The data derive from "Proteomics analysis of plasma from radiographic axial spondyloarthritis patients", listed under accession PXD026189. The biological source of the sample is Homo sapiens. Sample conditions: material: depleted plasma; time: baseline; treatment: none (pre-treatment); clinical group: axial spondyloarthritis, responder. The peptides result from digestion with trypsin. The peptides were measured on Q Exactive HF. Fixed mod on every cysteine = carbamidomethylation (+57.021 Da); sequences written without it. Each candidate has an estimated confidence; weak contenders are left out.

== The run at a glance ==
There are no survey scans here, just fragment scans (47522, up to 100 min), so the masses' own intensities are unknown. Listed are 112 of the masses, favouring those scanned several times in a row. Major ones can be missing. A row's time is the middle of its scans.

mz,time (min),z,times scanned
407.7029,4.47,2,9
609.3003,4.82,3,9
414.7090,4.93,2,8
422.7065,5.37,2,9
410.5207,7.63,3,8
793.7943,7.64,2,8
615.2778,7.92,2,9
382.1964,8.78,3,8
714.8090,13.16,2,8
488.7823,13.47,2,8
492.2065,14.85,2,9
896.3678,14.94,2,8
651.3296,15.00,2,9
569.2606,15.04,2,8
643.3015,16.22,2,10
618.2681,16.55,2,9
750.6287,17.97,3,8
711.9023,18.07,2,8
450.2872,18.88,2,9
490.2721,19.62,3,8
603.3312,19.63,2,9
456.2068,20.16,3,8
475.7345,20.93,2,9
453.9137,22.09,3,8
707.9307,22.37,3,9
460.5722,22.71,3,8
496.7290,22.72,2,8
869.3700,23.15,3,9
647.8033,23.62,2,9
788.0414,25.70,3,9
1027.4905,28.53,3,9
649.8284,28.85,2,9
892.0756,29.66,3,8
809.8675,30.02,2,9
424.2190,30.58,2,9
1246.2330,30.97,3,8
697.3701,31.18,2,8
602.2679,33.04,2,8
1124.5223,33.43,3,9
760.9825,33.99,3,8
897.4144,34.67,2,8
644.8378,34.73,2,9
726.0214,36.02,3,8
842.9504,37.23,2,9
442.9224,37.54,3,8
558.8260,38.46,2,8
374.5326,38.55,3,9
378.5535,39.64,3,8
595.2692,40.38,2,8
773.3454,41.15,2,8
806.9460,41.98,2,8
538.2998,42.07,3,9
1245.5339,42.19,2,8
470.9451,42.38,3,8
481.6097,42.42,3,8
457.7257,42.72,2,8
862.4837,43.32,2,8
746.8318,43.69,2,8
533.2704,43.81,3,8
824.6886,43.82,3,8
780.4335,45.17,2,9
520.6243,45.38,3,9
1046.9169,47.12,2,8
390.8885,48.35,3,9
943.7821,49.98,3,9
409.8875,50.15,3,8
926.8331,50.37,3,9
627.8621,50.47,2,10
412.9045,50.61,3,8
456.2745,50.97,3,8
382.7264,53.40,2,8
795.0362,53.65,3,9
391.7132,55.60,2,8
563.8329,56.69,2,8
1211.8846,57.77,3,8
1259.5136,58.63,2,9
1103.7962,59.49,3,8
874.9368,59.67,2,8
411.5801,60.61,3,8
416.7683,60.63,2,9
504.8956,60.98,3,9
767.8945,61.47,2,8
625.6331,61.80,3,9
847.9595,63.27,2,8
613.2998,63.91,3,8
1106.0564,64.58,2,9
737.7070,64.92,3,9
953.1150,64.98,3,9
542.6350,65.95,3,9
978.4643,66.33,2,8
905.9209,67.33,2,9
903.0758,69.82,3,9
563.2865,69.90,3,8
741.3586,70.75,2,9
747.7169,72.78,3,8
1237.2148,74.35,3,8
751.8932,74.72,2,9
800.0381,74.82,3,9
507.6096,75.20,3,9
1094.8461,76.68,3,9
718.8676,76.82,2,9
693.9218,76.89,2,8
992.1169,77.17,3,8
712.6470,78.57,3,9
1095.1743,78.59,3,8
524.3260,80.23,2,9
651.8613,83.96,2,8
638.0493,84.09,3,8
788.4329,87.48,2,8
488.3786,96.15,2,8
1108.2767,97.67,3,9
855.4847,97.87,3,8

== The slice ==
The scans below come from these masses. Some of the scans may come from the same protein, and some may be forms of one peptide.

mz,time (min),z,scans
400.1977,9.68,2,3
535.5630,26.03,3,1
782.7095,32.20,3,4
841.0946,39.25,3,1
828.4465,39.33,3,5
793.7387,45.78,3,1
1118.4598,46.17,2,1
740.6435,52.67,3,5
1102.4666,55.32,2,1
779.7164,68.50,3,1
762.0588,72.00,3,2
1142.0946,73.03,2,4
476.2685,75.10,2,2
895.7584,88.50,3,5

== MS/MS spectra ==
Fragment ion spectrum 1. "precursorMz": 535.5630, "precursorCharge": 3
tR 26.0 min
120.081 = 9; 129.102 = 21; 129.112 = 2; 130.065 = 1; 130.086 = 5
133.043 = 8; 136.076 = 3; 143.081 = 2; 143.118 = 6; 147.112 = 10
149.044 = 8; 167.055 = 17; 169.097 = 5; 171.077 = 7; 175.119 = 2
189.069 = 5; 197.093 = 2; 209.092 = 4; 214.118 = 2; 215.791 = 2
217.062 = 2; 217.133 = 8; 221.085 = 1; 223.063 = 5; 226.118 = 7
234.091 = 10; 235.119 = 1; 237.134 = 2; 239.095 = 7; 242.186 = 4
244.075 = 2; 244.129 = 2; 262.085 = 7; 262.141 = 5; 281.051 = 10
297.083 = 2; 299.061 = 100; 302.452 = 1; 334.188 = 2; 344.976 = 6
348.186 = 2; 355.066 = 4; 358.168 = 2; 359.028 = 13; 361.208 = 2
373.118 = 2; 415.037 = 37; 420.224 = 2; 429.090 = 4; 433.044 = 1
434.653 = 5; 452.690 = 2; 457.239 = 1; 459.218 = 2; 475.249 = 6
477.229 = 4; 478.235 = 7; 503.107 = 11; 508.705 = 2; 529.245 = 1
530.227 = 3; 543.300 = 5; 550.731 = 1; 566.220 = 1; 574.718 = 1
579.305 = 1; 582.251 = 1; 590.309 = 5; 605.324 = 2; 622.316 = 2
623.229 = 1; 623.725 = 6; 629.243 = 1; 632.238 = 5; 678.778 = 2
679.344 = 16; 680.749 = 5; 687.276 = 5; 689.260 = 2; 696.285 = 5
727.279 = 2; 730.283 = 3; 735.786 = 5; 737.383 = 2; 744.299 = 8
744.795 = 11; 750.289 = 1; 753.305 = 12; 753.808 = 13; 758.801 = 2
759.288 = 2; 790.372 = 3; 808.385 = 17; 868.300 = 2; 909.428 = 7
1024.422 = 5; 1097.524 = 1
Top candidate: VNKDDEEFIESNK with a calcium ion in place of two protons (+37.947 Da) (unlocalised) - good
Identified fragments: {"147.112": "y1", "348.186": "y3", "477.229": "y4", "590.309": "y5", "737.383": "y6", "452.690": "y7^2+", "574.718": "y9^2+", "632.238": "y10^2+", "696.285": "y11^2+", "753.305": "y12^2+", "214.118": "b2", "457.239": "b4", "868.300": "b7", "434.653": "b7^2+", "629.243": "b10^2+", "129.102": "y1-18", "130.086": "y1-17", "244.129": "y2-17", "459.218": "y4-18", "623.229": "y10-18^2+", "623.725": "y10-17^2+", "687.276": "y11-18^2+", "744.299": "y12-18^2+", "744.795": "y12-17^2+", "197.093": "b2-17", "120.081": "F immonium", "753.808": "y12^2+ isotope"}

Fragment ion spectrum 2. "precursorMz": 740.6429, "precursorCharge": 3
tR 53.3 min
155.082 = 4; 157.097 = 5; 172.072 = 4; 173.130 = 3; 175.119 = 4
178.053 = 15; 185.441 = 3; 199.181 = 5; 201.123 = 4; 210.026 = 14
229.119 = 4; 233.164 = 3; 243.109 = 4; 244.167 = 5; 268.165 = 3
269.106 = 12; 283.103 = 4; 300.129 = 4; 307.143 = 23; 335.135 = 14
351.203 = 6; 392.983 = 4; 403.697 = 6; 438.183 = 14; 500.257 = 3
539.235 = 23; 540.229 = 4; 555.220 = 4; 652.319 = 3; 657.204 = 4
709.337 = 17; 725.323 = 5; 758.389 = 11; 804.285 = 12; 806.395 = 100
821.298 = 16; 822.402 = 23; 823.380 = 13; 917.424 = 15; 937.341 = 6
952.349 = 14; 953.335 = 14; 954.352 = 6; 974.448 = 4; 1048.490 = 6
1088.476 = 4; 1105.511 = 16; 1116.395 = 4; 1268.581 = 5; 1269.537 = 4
Top candidate: MHSM[+15.9949]NGFMYGNQPGLTMCK - good
Identified fragments: {"307.143": "y2", "438.183": "y3", "539.235": "y4", "652.319": "y5", "709.337": "y6", "806.395": "y7", "403.697": "y7^2+", "1048.490": "y9", "1105.511": "y10", "1268.581": "y11", "269.106": "b2", "821.298": "b7", "952.349": "b8", "917.424": "y8-17", "1088.476": "y10-17", "657.204": "b6-17", "804.285": "b7-17", "155.082": "int. PG", "172.072": "int. NG", "243.109": "int. NQ", "268.165": "int. PGL", "300.129": "int. GNQ", "335.135": "int. YGN"}

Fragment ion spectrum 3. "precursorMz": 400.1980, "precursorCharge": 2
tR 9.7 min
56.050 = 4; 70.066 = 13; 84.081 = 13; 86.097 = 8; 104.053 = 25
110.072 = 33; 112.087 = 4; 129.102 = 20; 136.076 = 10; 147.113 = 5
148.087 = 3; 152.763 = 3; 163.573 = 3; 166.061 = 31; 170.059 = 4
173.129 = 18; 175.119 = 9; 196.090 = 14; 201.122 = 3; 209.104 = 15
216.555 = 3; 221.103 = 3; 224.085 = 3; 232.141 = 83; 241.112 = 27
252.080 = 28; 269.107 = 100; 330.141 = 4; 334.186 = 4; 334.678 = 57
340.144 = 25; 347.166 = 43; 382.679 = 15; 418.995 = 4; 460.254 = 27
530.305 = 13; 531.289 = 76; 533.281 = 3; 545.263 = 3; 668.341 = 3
Top candidate: MHAIN[+0.9840]GR - firm
Identified fragments: {"175.119": "y1", "232.141": "y2", "347.166": "y3", "460.254": "y4", "531.289": "y5", "334.678": "y6^2+", "269.107": "b2", "340.144": "b3", "330.141": "y3-17", "241.112": "a2", "209.104": "int. HA", "86.097": "L/I immonium", "104.053": "M immonium", "110.072": "H immonium", "112.087": "R-17 immonium"}

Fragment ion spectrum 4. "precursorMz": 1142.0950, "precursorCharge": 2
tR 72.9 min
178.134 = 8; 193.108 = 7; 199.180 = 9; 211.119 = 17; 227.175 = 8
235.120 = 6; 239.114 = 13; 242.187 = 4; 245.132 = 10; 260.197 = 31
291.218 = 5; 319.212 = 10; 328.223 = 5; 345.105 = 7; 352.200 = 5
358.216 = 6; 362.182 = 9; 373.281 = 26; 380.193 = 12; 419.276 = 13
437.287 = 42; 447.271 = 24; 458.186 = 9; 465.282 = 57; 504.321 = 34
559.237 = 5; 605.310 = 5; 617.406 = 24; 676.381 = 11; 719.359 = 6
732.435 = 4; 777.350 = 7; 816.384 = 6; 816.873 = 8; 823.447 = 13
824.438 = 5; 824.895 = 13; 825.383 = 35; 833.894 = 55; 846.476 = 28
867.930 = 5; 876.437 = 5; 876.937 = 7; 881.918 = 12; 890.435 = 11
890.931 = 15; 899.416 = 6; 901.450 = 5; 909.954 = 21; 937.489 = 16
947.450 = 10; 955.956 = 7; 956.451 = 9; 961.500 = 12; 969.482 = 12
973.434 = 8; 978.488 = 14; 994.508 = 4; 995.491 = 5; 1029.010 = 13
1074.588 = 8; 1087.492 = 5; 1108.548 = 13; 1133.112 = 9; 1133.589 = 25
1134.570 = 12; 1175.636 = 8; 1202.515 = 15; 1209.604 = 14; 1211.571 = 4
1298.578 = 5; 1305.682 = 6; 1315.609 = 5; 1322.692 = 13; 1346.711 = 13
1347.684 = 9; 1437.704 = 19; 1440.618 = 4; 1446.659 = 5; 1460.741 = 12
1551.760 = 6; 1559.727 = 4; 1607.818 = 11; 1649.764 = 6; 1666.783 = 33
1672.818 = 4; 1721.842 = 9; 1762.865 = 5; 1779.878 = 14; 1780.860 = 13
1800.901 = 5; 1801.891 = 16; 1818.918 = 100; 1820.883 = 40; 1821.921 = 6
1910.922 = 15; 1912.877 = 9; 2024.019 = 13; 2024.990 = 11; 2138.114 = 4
Top candidate: IITHPNFNGNTLDNDIMLIK - firm
Identified fragments: {"260.197": "y2", "373.281": "y3", "504.321": "y4", "617.406": "y5", "732.435": "y6", "846.476": "y7", "961.500": "y8", "1074.588": "y9", "1175.636": "y10", "1346.711": "y12", "1460.741": "y13", "1607.818": "y14", "1721.842": "y15", "1818.918": "y16", "909.954": "y16^2+", "978.488": "y17^2+", "1029.010": "y18^2+", "227.175": "b2", "328.223": "b3", "465.282": "b4", "676.381": "b6", "823.447": "b7", "937.489": "b8", "994.508": "b9", "1108.548": "b10", "1209.604": "b11", "605.310": "b11^2+", "1322.692": "b12", "1437.704": "b13", "719.359": "b13^2+", "1551.760": "b14", "1666.783": "b15", "833.894": "b15^2+", "1779.878": "b16", "890.435": "b16^2+", "1910.922": "b17", "955.956": "b17^2+", "242.187": "y2-18", "1800.901": "y16-18", "1801.891": "y16-17", "901.450": "y16-17^2+", "969.482": "y17-18^2+", "447.271": "b4-18", "1649.764": "b15-17", "824.895": "b15-18^2+", "825.383": "b15-17^2+", "881.918": "b16-17^2+", "947.450": "b17-17^2+", "199.180": "a2", "437.287": "a4", "1133.589": "precursor-17^2+", "211.119": "int. TH-28", "235.120": "int. HP", "239.114": "int. TH", "245.132": "int. IM", "345.105": "int. DND", "352.200": "int. ITH", "358.216": "int. IML", "458.186": "int. LDND", "890.931": "b16^2+ isotope", "956.451": "b17^2+ isotope"}

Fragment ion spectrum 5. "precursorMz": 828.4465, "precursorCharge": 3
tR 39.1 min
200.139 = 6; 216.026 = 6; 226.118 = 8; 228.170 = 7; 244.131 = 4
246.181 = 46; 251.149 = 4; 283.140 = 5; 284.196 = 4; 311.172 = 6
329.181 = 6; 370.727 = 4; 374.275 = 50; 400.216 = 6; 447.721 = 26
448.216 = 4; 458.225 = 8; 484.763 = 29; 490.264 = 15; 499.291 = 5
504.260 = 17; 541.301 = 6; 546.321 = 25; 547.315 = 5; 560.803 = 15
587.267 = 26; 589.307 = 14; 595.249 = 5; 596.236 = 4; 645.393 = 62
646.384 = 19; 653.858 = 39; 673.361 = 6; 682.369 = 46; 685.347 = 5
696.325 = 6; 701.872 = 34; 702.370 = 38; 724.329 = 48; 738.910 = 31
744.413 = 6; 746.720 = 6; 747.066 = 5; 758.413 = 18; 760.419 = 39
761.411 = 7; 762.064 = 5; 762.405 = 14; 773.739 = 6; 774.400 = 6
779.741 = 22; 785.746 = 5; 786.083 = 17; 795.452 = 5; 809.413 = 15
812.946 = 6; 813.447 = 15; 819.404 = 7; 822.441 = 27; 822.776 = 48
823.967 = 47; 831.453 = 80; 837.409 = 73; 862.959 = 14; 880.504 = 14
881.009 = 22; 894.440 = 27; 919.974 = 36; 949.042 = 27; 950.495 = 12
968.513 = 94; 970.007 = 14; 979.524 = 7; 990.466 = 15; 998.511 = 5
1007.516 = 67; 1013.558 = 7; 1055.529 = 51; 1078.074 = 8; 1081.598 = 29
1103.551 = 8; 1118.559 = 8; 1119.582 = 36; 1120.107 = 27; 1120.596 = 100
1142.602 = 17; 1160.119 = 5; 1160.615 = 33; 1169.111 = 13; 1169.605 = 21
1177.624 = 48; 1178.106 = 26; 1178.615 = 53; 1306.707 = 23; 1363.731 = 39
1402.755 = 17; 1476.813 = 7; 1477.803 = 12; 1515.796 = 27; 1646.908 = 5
Top candidate: KAEEEHLGILGPQLHADVGDKVK - firm
Identified fragments: {"246.181": "y2", "374.275": "y3", "546.321": "y5", "645.393": "y6", "760.419": "y7", "831.453": "y8", "968.513": "y9", "484.763": "y9^2+", "1081.598": "y10", "541.301": "y10^2+", "1306.707": "y12", "653.858": "y12^2+", "1363.731": "y13", "682.369": "y13^2+", "1476.813": "y14", "738.910": "y14^2+", "795.452": "y15^2+", "1646.908": "y16", "823.967": "y16^2+", "880.504": "y17^2+", "949.042": "y18^2+", "1013.558": "y19^2+", "1078.074": "y20^2+", "1142.602": "y21^2+", "762.064": "y21^3+", "1178.106": "y22^2+", "785.746": "y22^3+", "200.139": "b2", "329.181": "b3", "458.225": "b4", "587.267": "b5", "724.329": "b6", "837.409": "b7", "894.440": "b8", "447.721": "b8^2+", "1007.516": "b9", "504.260": "b9^2+", "1120.596": "b10", "560.803": "b10^2+", "1177.624": "b11", "589.307": "b11^2+", "701.872": "b13^2+", "1515.796": "b14", "758.413": "b14^2+", "919.974": "b17^2+", "1055.529": "b20^2+", "1119.582": "b21^2+", "1169.111": "b22^2+", "228.170": "y2-18", "813.447": "y8-18", "950.495": "y9-18", "673.361": "y13-18^2+", "1169.605": "y22-17^2+", "311.172": "b3-18", "819.404": "b7-18", "1160.119": "b22-18^2+", "809.413": "a7", "979.524": "a9", "822.441": "precursor-18^3+", "822.776": "precursor-17^3+", "226.118": "int. PQ", "244.131": "int. DK", "251.149": "int. HL", "283.140": "int. GPQ", "284.196": "int. LGI", "400.216": "int. VGDK", "702.370": "b13^2+ isotope", "881.009": "y17^2+ isotope", "1178.615": "y22^2+ isotope"}

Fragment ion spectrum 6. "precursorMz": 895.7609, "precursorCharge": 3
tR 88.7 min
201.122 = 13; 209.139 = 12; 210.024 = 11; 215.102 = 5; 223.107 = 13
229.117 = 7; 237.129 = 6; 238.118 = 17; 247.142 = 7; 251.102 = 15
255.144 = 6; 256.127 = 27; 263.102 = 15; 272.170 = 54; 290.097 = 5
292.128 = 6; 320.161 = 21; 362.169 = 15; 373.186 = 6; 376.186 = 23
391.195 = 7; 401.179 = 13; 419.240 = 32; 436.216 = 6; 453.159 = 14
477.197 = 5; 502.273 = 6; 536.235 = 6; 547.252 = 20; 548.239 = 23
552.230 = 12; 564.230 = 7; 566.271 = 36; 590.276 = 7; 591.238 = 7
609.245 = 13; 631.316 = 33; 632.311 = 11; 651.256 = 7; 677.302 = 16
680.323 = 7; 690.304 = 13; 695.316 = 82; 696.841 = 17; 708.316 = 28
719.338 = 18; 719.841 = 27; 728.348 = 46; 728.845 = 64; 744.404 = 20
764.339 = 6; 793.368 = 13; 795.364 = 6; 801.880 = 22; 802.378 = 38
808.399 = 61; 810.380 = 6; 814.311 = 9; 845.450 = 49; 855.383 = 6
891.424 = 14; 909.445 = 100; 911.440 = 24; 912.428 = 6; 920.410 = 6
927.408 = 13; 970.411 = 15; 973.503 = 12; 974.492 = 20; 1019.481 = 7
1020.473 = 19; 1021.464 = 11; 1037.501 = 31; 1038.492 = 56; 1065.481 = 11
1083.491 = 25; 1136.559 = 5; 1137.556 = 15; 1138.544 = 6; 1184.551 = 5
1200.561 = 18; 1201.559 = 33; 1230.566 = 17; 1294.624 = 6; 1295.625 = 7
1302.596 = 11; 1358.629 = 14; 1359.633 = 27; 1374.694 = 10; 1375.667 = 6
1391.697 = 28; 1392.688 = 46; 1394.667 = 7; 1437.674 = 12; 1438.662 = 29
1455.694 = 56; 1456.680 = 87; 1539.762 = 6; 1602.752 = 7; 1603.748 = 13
Top candidate: GVYSSDVFDIFPGTYQTLEM[+15.9949]FPR - firm
Identified fragments: {"272.170": "y2", "419.240": "y3", "566.271": "y4", "695.316": "y5", "808.399": "y6", "909.445": "y7", "1037.501": "y8", "1200.561": "y9", "1358.629": "y11", "1455.694": "y12", "728.348": "y12^2+", "1602.752": "y13", "801.880": "y13^2+", "320.161": "b3", "609.245": "b6", "708.316": "b7", "855.383": "b8", "970.411": "b9", "1083.491": "b10", "1230.566": "b11", "255.144": "y2-17", "502.273": "y4-64", "631.316": "y5-64", "677.302": "y5-18", "744.404": "y6-64", "845.450": "y7-64", "891.424": "y7-18", "973.503": "y8-64", "1019.481": "y8-18", "1020.473": "y8-17", "1136.559": "y9-64", "1437.674": "y12-18", "1438.662": "y12-17", "719.338": "y12-18^2+", "719.841": "y12-17^2+", "793.368": "y13-17^2+", "591.238": "b6-18", "690.304": "b7-18", "1065.481": "b10-18", "680.323": "a7", "201.122": "int. DI-28", "215.102": "int. DV", "223.107": "int. YS-28", "229.117": "int. DI", "238.118": "int. PGT-18", "247.142": "int. VF", "251.102": "int. YS", "256.127": "int. PGT", "263.102": "int. FD", "290.097": "int. SSD", "292.128": "int. YQ", "362.169": "int. DVF", "376.186": "int. FDI", "453.159": "int. YSSD", "477.197": "int. DVFD", "547.252": "int. PGTYQ", "728.845": "y12^2+ isotope", "802.378": "y13^2+ isotope"}

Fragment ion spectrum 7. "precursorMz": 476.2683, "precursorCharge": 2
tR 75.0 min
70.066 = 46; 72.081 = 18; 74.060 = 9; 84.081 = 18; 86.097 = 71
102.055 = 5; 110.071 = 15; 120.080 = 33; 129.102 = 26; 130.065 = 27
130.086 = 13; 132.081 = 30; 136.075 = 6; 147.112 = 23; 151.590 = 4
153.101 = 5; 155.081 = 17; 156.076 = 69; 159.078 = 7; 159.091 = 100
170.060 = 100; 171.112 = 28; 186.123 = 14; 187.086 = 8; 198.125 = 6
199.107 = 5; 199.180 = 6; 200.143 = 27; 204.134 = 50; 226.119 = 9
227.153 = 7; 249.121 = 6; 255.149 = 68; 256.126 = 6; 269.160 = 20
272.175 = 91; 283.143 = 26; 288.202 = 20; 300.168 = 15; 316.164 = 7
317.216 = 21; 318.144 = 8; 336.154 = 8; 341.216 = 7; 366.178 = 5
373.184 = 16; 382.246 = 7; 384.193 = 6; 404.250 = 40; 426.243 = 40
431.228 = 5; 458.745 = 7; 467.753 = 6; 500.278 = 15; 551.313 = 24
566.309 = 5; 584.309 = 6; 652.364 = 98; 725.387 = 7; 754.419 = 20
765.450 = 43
Top candidate: WLTFSLGK - firm
Identified fragments: {"147.112": "y1", "204.134": "y2", "317.216": "y3", "404.250": "y4", "551.313": "y5", "652.364": "y6", "765.450": "y7", "300.168": "b2", "129.102": "y1-18", "130.086": "y1-17", "186.123": "y2-18", "272.175": "a2", "467.753": "precursor-17^2+", "171.112": "int. LG", "249.121": "int. TF", "318.144": "int. TFS-18", "336.154": "int. TFS", "74.060": "T immonium", "84.081": "K-17 immonium", "86.097": "L/I immonium", "120.080": "F immonium", "159.091": "W immonium"}

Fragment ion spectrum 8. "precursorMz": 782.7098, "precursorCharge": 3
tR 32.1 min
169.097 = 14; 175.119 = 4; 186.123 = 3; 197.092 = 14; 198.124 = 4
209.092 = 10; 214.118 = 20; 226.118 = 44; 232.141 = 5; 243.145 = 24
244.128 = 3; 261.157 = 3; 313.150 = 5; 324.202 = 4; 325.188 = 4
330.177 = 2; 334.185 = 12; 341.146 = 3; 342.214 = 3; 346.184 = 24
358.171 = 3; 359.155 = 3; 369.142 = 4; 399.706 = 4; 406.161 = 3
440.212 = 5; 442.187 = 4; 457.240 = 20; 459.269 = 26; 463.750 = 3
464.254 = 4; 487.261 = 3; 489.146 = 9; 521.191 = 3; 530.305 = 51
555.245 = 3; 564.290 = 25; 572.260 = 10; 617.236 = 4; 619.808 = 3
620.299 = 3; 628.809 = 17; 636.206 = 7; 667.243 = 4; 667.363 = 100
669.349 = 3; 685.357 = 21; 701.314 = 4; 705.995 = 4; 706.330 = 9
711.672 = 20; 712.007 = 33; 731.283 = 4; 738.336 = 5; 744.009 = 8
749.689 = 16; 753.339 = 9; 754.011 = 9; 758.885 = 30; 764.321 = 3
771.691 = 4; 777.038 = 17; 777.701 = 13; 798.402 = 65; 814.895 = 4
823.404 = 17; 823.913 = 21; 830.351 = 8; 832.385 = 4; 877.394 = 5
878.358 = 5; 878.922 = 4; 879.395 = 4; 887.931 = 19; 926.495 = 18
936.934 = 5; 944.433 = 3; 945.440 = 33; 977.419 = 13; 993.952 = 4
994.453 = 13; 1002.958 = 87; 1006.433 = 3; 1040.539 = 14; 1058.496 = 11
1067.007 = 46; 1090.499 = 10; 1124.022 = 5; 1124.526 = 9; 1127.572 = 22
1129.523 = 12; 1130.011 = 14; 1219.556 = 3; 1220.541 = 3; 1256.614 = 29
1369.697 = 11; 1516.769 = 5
Compared with scan 1, the neutral mass is about 741.44 Da heavier. The peaks in common include scan 1's b2 and b4. Moved by the same mass, divided by the ion's charge: scan 1's y7^2+ to 823.404 (y14^2+ here), y9^2+ to 945.440 (y16^2+ here), y10^2+ to 1002.958 (y17^2+ here), y11^2+ to 1067.007 (y18^2+ here), y12^2+ to 1124.022 (y19^2+ here).
Top candidate: VNKDDEEFIESNKMHAINGR - firm
Identified fragments: {"175.119": "y1", "232.141": "y2", "346.184": "y3", "459.269": "y4", "530.305": "y5", "667.363": "y6", "334.185": "y6^2+", "798.402": "y7", "399.706": "y7^2+", "926.495": "y8", "463.750": "y8^2+", "1040.539": "y9", "1127.572": "y10", "564.290": "y10^2+", "1256.614": "y11", "628.809": "y11^2+", "1369.697": "y12", "685.357": "y12^2+", "1516.769": "y13", "758.885": "y13^2+", "823.404": "y14^2+", "887.931": "y15^2+", "945.440": "y16^2+", "1002.958": "y17^2+", "1067.007": "y18^2+", "711.672": "y18^3+", "1124.022": "y19^2+", "749.689": "y19^3+", "214.118": "b2", "342.214": "b3", "457.240": "b4", "572.260": "b5", "701.314": "b6", "830.351": "b7", "977.419": "b8", "1090.499": "b9", "1219.556": "b10", "944.433": "b16^2+", "619.808": "y11-18^2+", "620.299": "y11-17^2+", "814.895": "y14-17^2+", "878.922": "y15-18^2+", "936.934": "y16-17^2+", "993.952": "y17-18^2+", "994.453": "y17-17^2+", "1058.496": "y18-17^2+", "197.092": "b2-17", "324.202": "b3-18", "325.188": "b3-17", "440.212": "b4-17", "555.245": "b5-17", "186.123": "a2", "777.038": "precursor-17^3+", "243.145": "int. NK", "244.128": "int. KD", "261.157": "int. FI", "330.177": "int. SNK", "358.171": "int. NKD", "359.155": "int. KDD", "406.161": "int. EEF", "489.146": "int. DDEE", "521.191": "int. DEEF", "712.007": "y18^3+ isotope", "823.913": "y14^2+ isotope", "1124.526": "y19^2+ isotope"}

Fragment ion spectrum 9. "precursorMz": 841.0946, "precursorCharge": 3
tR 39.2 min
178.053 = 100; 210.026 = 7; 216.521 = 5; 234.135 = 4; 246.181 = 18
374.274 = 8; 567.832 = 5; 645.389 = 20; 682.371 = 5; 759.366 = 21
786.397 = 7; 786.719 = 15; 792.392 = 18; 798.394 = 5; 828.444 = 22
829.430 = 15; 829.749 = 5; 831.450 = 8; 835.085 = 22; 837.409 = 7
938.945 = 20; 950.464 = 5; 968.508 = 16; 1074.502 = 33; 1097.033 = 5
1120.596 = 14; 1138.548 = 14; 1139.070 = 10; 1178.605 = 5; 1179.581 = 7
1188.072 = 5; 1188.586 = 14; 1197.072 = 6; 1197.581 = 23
Top candidate: KAEEEHLGILGPQLHADVGDKVK with a calcium ion in place of two protons (+37.947 Da); the site is not settled - tentative
Identified fragments: {"246.181": "y2", "374.274": "y3", "645.389": "y6", "831.450": "y8", "968.508": "y9", "682.371": "y13^2+", "1097.033": "y20^2+", "1197.072": "y22^2+", "798.394": "y22^3+", "938.945": "b17^2+", "1074.502": "b20^2+", "1138.548": "b21^2+", "1188.072": "b22^2+", "1188.586": "y22-17^2+", "837.409": "b15-17^2+", "1179.581": "b22-17^2+", "835.085": "precursor-18^3+"}

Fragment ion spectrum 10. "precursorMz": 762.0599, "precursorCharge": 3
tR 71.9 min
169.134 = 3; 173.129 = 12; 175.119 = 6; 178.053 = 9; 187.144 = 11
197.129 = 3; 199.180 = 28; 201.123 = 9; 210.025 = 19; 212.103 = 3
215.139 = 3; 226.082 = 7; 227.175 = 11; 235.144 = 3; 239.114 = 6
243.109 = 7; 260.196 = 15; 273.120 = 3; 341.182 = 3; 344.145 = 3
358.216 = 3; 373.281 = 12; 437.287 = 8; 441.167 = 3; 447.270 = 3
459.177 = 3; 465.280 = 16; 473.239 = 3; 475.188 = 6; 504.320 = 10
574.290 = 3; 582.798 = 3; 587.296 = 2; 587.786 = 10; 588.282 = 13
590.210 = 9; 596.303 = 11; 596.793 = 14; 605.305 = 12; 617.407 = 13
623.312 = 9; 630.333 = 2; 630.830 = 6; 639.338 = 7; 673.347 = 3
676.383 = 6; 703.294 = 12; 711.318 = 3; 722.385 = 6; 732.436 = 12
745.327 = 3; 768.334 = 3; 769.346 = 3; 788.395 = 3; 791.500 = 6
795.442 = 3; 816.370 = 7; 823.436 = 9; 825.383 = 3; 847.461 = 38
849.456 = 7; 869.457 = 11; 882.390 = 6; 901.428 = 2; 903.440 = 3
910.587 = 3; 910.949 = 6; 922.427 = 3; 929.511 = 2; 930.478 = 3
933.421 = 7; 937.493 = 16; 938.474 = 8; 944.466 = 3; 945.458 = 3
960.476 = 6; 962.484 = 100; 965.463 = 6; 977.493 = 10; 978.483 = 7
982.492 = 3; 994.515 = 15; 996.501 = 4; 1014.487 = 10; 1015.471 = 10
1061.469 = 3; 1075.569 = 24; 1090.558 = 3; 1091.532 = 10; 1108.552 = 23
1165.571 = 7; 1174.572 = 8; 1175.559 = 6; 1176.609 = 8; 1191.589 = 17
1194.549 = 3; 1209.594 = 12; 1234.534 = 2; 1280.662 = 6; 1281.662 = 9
Compared with scan 4, this peptide measures about 0.98 Da heavier. The peaks in common include scan 4's b10, b11, b11^2+, y2, y3, y4, y5 and y6. Moved by the same mass: that scan's y7 to 847.461, y8 to 962.484, y9 to 1075.569, y10 to 1176.609.
Top candidate: IITHPNFNGNTLDN[+0.9840]DIMLIK - firm
Identified fragments: {"260.196": "y2", "373.281": "y3", "187.144": "y3^2+", "504.320": "y4", "617.407": "y5", "732.436": "y6", "847.461": "y7", "962.484": "y8", "1075.569": "y9", "1176.609": "y10", "227.175": "b2", "465.280": "b4", "676.383": "b6", "823.436": "b7", "937.493": "b8", "994.515": "b9", "1108.552": "b10", "1209.594": "b11", "605.305": "b11^2+", "944.466": "y8-18", "945.458": "y8-17", "473.239": "y8-17^2+", "901.428": "y16-18^2+", "447.270": "b4-18", "977.493": "b9-17", "1090.558": "b10-18", "1091.532": "b10-17", "1191.589": "b11-18", "596.303": "b11-18^2+", "596.793": "b11-17^2+", "825.383": "b15-18^2+", "199.180": "a2", "437.287": "a4", "197.129": "int. IT-18", "212.103": "int. PN", "215.139": "int. IT", "239.114": "int. TH", "273.120": "int. GNT", "344.145": "int. LDN[+0.9840]", "358.216": "int. IML", "475.188": "int. N[+0.9840]DIM"}

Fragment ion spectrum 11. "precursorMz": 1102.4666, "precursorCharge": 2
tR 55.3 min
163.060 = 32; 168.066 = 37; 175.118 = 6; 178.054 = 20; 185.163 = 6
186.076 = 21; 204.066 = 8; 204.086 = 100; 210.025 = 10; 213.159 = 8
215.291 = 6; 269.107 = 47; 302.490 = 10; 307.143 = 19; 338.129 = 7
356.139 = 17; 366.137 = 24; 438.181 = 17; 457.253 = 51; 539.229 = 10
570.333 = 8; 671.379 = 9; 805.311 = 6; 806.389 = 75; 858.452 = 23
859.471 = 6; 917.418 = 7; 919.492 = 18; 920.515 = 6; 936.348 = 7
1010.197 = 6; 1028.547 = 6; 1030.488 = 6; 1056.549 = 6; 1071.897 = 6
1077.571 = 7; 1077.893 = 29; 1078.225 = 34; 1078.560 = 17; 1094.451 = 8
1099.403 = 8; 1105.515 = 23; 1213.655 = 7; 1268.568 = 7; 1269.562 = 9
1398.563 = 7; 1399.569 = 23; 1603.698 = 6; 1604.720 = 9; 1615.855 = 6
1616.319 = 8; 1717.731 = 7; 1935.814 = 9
Against scan 2, the neutral mass is about 15.99 Da lighter. Shared peaks include that scan's b2, y2, y3, y4, y7, y10 and y11. Shifted by that mass: that scan's b7 to 805.311, b8 to 936.348.
Top candidate: MHSMNGFMYGNQPGLTMCK - firm
Identified fragments: {"307.143": "y2", "438.181": "y3", "539.229": "y4", "806.389": "y7", "1105.515": "y10", "1268.568": "y11", "1603.698": "y14", "1717.731": "y15", "1935.814": "y17", "269.107": "b2", "356.139": "b3", "805.311": "b7", "936.348": "b8", "1099.403": "b9", "917.418": "y8-17", "1030.488": "y9-18", "338.129": "b3-18", "1269.562": "y11 isotope"}

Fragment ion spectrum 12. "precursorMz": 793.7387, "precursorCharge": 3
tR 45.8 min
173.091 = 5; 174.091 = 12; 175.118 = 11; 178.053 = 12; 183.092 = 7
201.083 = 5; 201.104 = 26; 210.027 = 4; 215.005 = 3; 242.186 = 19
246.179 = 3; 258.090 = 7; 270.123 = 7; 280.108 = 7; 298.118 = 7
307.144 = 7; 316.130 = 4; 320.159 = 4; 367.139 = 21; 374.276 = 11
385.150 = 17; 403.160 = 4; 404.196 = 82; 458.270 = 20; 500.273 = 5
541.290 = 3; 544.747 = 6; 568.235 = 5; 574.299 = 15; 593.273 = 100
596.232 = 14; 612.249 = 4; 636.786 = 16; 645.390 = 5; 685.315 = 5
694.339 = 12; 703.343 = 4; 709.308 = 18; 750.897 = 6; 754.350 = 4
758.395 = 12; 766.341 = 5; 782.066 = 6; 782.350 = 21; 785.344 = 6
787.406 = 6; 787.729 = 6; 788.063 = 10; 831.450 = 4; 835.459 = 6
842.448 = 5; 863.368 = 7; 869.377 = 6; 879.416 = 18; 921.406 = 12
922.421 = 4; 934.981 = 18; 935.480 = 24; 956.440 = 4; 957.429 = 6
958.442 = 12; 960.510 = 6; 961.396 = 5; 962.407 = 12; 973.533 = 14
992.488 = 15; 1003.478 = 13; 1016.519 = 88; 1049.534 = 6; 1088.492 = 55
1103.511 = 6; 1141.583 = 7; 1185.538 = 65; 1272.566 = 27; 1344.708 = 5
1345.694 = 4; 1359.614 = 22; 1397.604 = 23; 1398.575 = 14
Top candidate: AEEEHLGILGPQLHADVGDKVK with an aluminium ion in place of three protons (+23.958 Da) (unlocalised) - tentative
Identified fragments: {"246.179": "y2", "374.276": "y3", "645.390": "y6", "694.339": "y13^2+", "750.897": "y14^2+", "201.083": "b2", "596.232": "b5", "709.308": "b6", "766.341": "b7", "879.416": "b8", "992.488": "b9", "1049.534": "b10", "1003.478": "b19^2+", "1016.519": "y19-18^2+", "173.091": "a2", "568.235": "a5", "787.729": "precursor-18^3+", "788.063": "precursor-17^3+"}

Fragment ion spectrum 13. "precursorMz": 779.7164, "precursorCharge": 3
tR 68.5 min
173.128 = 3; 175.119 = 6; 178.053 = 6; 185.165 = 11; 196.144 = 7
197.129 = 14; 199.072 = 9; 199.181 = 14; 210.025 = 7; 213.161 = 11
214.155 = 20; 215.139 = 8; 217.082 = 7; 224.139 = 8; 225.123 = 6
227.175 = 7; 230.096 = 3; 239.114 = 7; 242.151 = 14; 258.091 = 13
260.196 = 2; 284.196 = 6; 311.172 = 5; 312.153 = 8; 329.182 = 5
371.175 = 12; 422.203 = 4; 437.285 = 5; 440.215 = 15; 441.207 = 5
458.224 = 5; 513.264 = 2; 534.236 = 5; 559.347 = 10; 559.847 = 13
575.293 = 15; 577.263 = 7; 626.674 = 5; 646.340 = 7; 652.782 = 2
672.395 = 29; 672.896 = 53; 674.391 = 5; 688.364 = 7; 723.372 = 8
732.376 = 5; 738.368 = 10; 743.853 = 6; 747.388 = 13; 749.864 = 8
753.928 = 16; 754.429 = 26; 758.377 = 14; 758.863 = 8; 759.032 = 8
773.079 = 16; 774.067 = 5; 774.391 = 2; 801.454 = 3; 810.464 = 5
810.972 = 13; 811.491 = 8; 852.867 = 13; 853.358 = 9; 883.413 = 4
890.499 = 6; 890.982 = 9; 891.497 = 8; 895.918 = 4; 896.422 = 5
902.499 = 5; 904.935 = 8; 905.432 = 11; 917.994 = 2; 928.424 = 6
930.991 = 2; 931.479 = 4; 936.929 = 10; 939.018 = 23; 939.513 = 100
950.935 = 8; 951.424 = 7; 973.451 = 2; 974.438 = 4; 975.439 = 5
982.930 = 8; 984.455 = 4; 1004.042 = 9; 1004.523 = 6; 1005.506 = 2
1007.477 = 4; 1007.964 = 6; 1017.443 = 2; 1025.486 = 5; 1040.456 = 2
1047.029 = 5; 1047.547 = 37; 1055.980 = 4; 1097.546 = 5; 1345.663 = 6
Top candidate: no confident match

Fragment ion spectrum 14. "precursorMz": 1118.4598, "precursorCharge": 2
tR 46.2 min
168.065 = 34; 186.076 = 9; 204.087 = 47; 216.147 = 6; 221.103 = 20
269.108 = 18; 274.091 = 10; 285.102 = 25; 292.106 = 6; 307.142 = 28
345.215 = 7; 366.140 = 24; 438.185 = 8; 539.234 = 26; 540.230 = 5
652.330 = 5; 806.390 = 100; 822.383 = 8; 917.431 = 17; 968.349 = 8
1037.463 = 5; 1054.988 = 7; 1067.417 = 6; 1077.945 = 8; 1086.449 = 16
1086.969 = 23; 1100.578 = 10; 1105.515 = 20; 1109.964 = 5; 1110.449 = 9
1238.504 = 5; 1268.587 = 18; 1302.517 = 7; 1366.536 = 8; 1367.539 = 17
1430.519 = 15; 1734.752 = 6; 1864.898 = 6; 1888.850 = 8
Top candidate: MHSM[+15.9949]NGFM[+15.9949]YGNQPGLTMCK - tentative / M[+15.9949]HSM[+15.9949]NGFMYGNQPGLTMCK - speculative / M[+15.9949]HSMNGFM[+15.9949]YGNQPGLTMCK - speculative
Identified fragments, assuming the first: {"307.142": "y2", "438.185": "y3", "539.234": "y4", "806.390": "y7", "1105.515": "y10", "1268.587": "y11", "269.108": "b2", "968.349": "b8", "1430.519": "b12", "917.431": "y8-17", "1067.417": "b9-64", "1366.536": "b12-64", "1734.752": "b16-64", "1109.964": "precursor-17^2+"}

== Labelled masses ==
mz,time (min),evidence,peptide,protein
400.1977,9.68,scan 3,MHAIN[+0.9840]GR,CP
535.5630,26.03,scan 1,VNKDDEEFIESNK with a calcium ion in place of two protons (+37.947 Da); the site is not settled,CP
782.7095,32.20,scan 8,VNKDDEEFIESNKMHAINGR,CP
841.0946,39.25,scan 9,"KAEEEHLGILGPQLHADVGDKVK and a calcium ion in place of two protons (+37.947 Da), position not fixed by the fragments (only a guess)","CP, if the peptide is right"
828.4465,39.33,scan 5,KAEEEHLGILGPQLHADVGDKVK,CP
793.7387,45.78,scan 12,AEEEHLGILGPQLHADVGDKVK with an aluminium ion in place of three protons (+23.958 Da) (unlocalised) (only a guess),"CP, if the peptide is right"
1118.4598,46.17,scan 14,MHSM[+15.9949]NGFM[+15.9949]YGNQPGLTMCK (site uncertain),CP
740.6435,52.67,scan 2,MHSM[+15.9949]NGFMYGNQPGLTMCK,CP
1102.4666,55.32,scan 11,MHSMNGFMYGNQPGLTMCK,CP
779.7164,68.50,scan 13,unassigned,-
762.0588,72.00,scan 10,IITHPNFNGNTLDN[+0.9840]DIMLIK,"Trypsin (P00761) of Sus scrofa, a contaminant"
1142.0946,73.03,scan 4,IITHPNFNGNTLDNDIMLIK,"Trypsin (P00761) of Sus scrofa, a contaminant"
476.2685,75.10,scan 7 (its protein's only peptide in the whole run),WLTFSLGK,MBL2 (rests on one peptide)
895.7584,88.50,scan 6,GVYSSDVFDIFPGTYQTLEM[+15.9949]FPR,CP

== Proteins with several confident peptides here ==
- Scans 1, 2, 3, 5, 6, 8, 11 and 14: 6 peptides of Ceruloplasmin (CP, P00450). These scans cover residues 620-638, 799-821, 945-964 and 1009-1031 of its 1065 residues. Scans 9 and 12 may belong here too.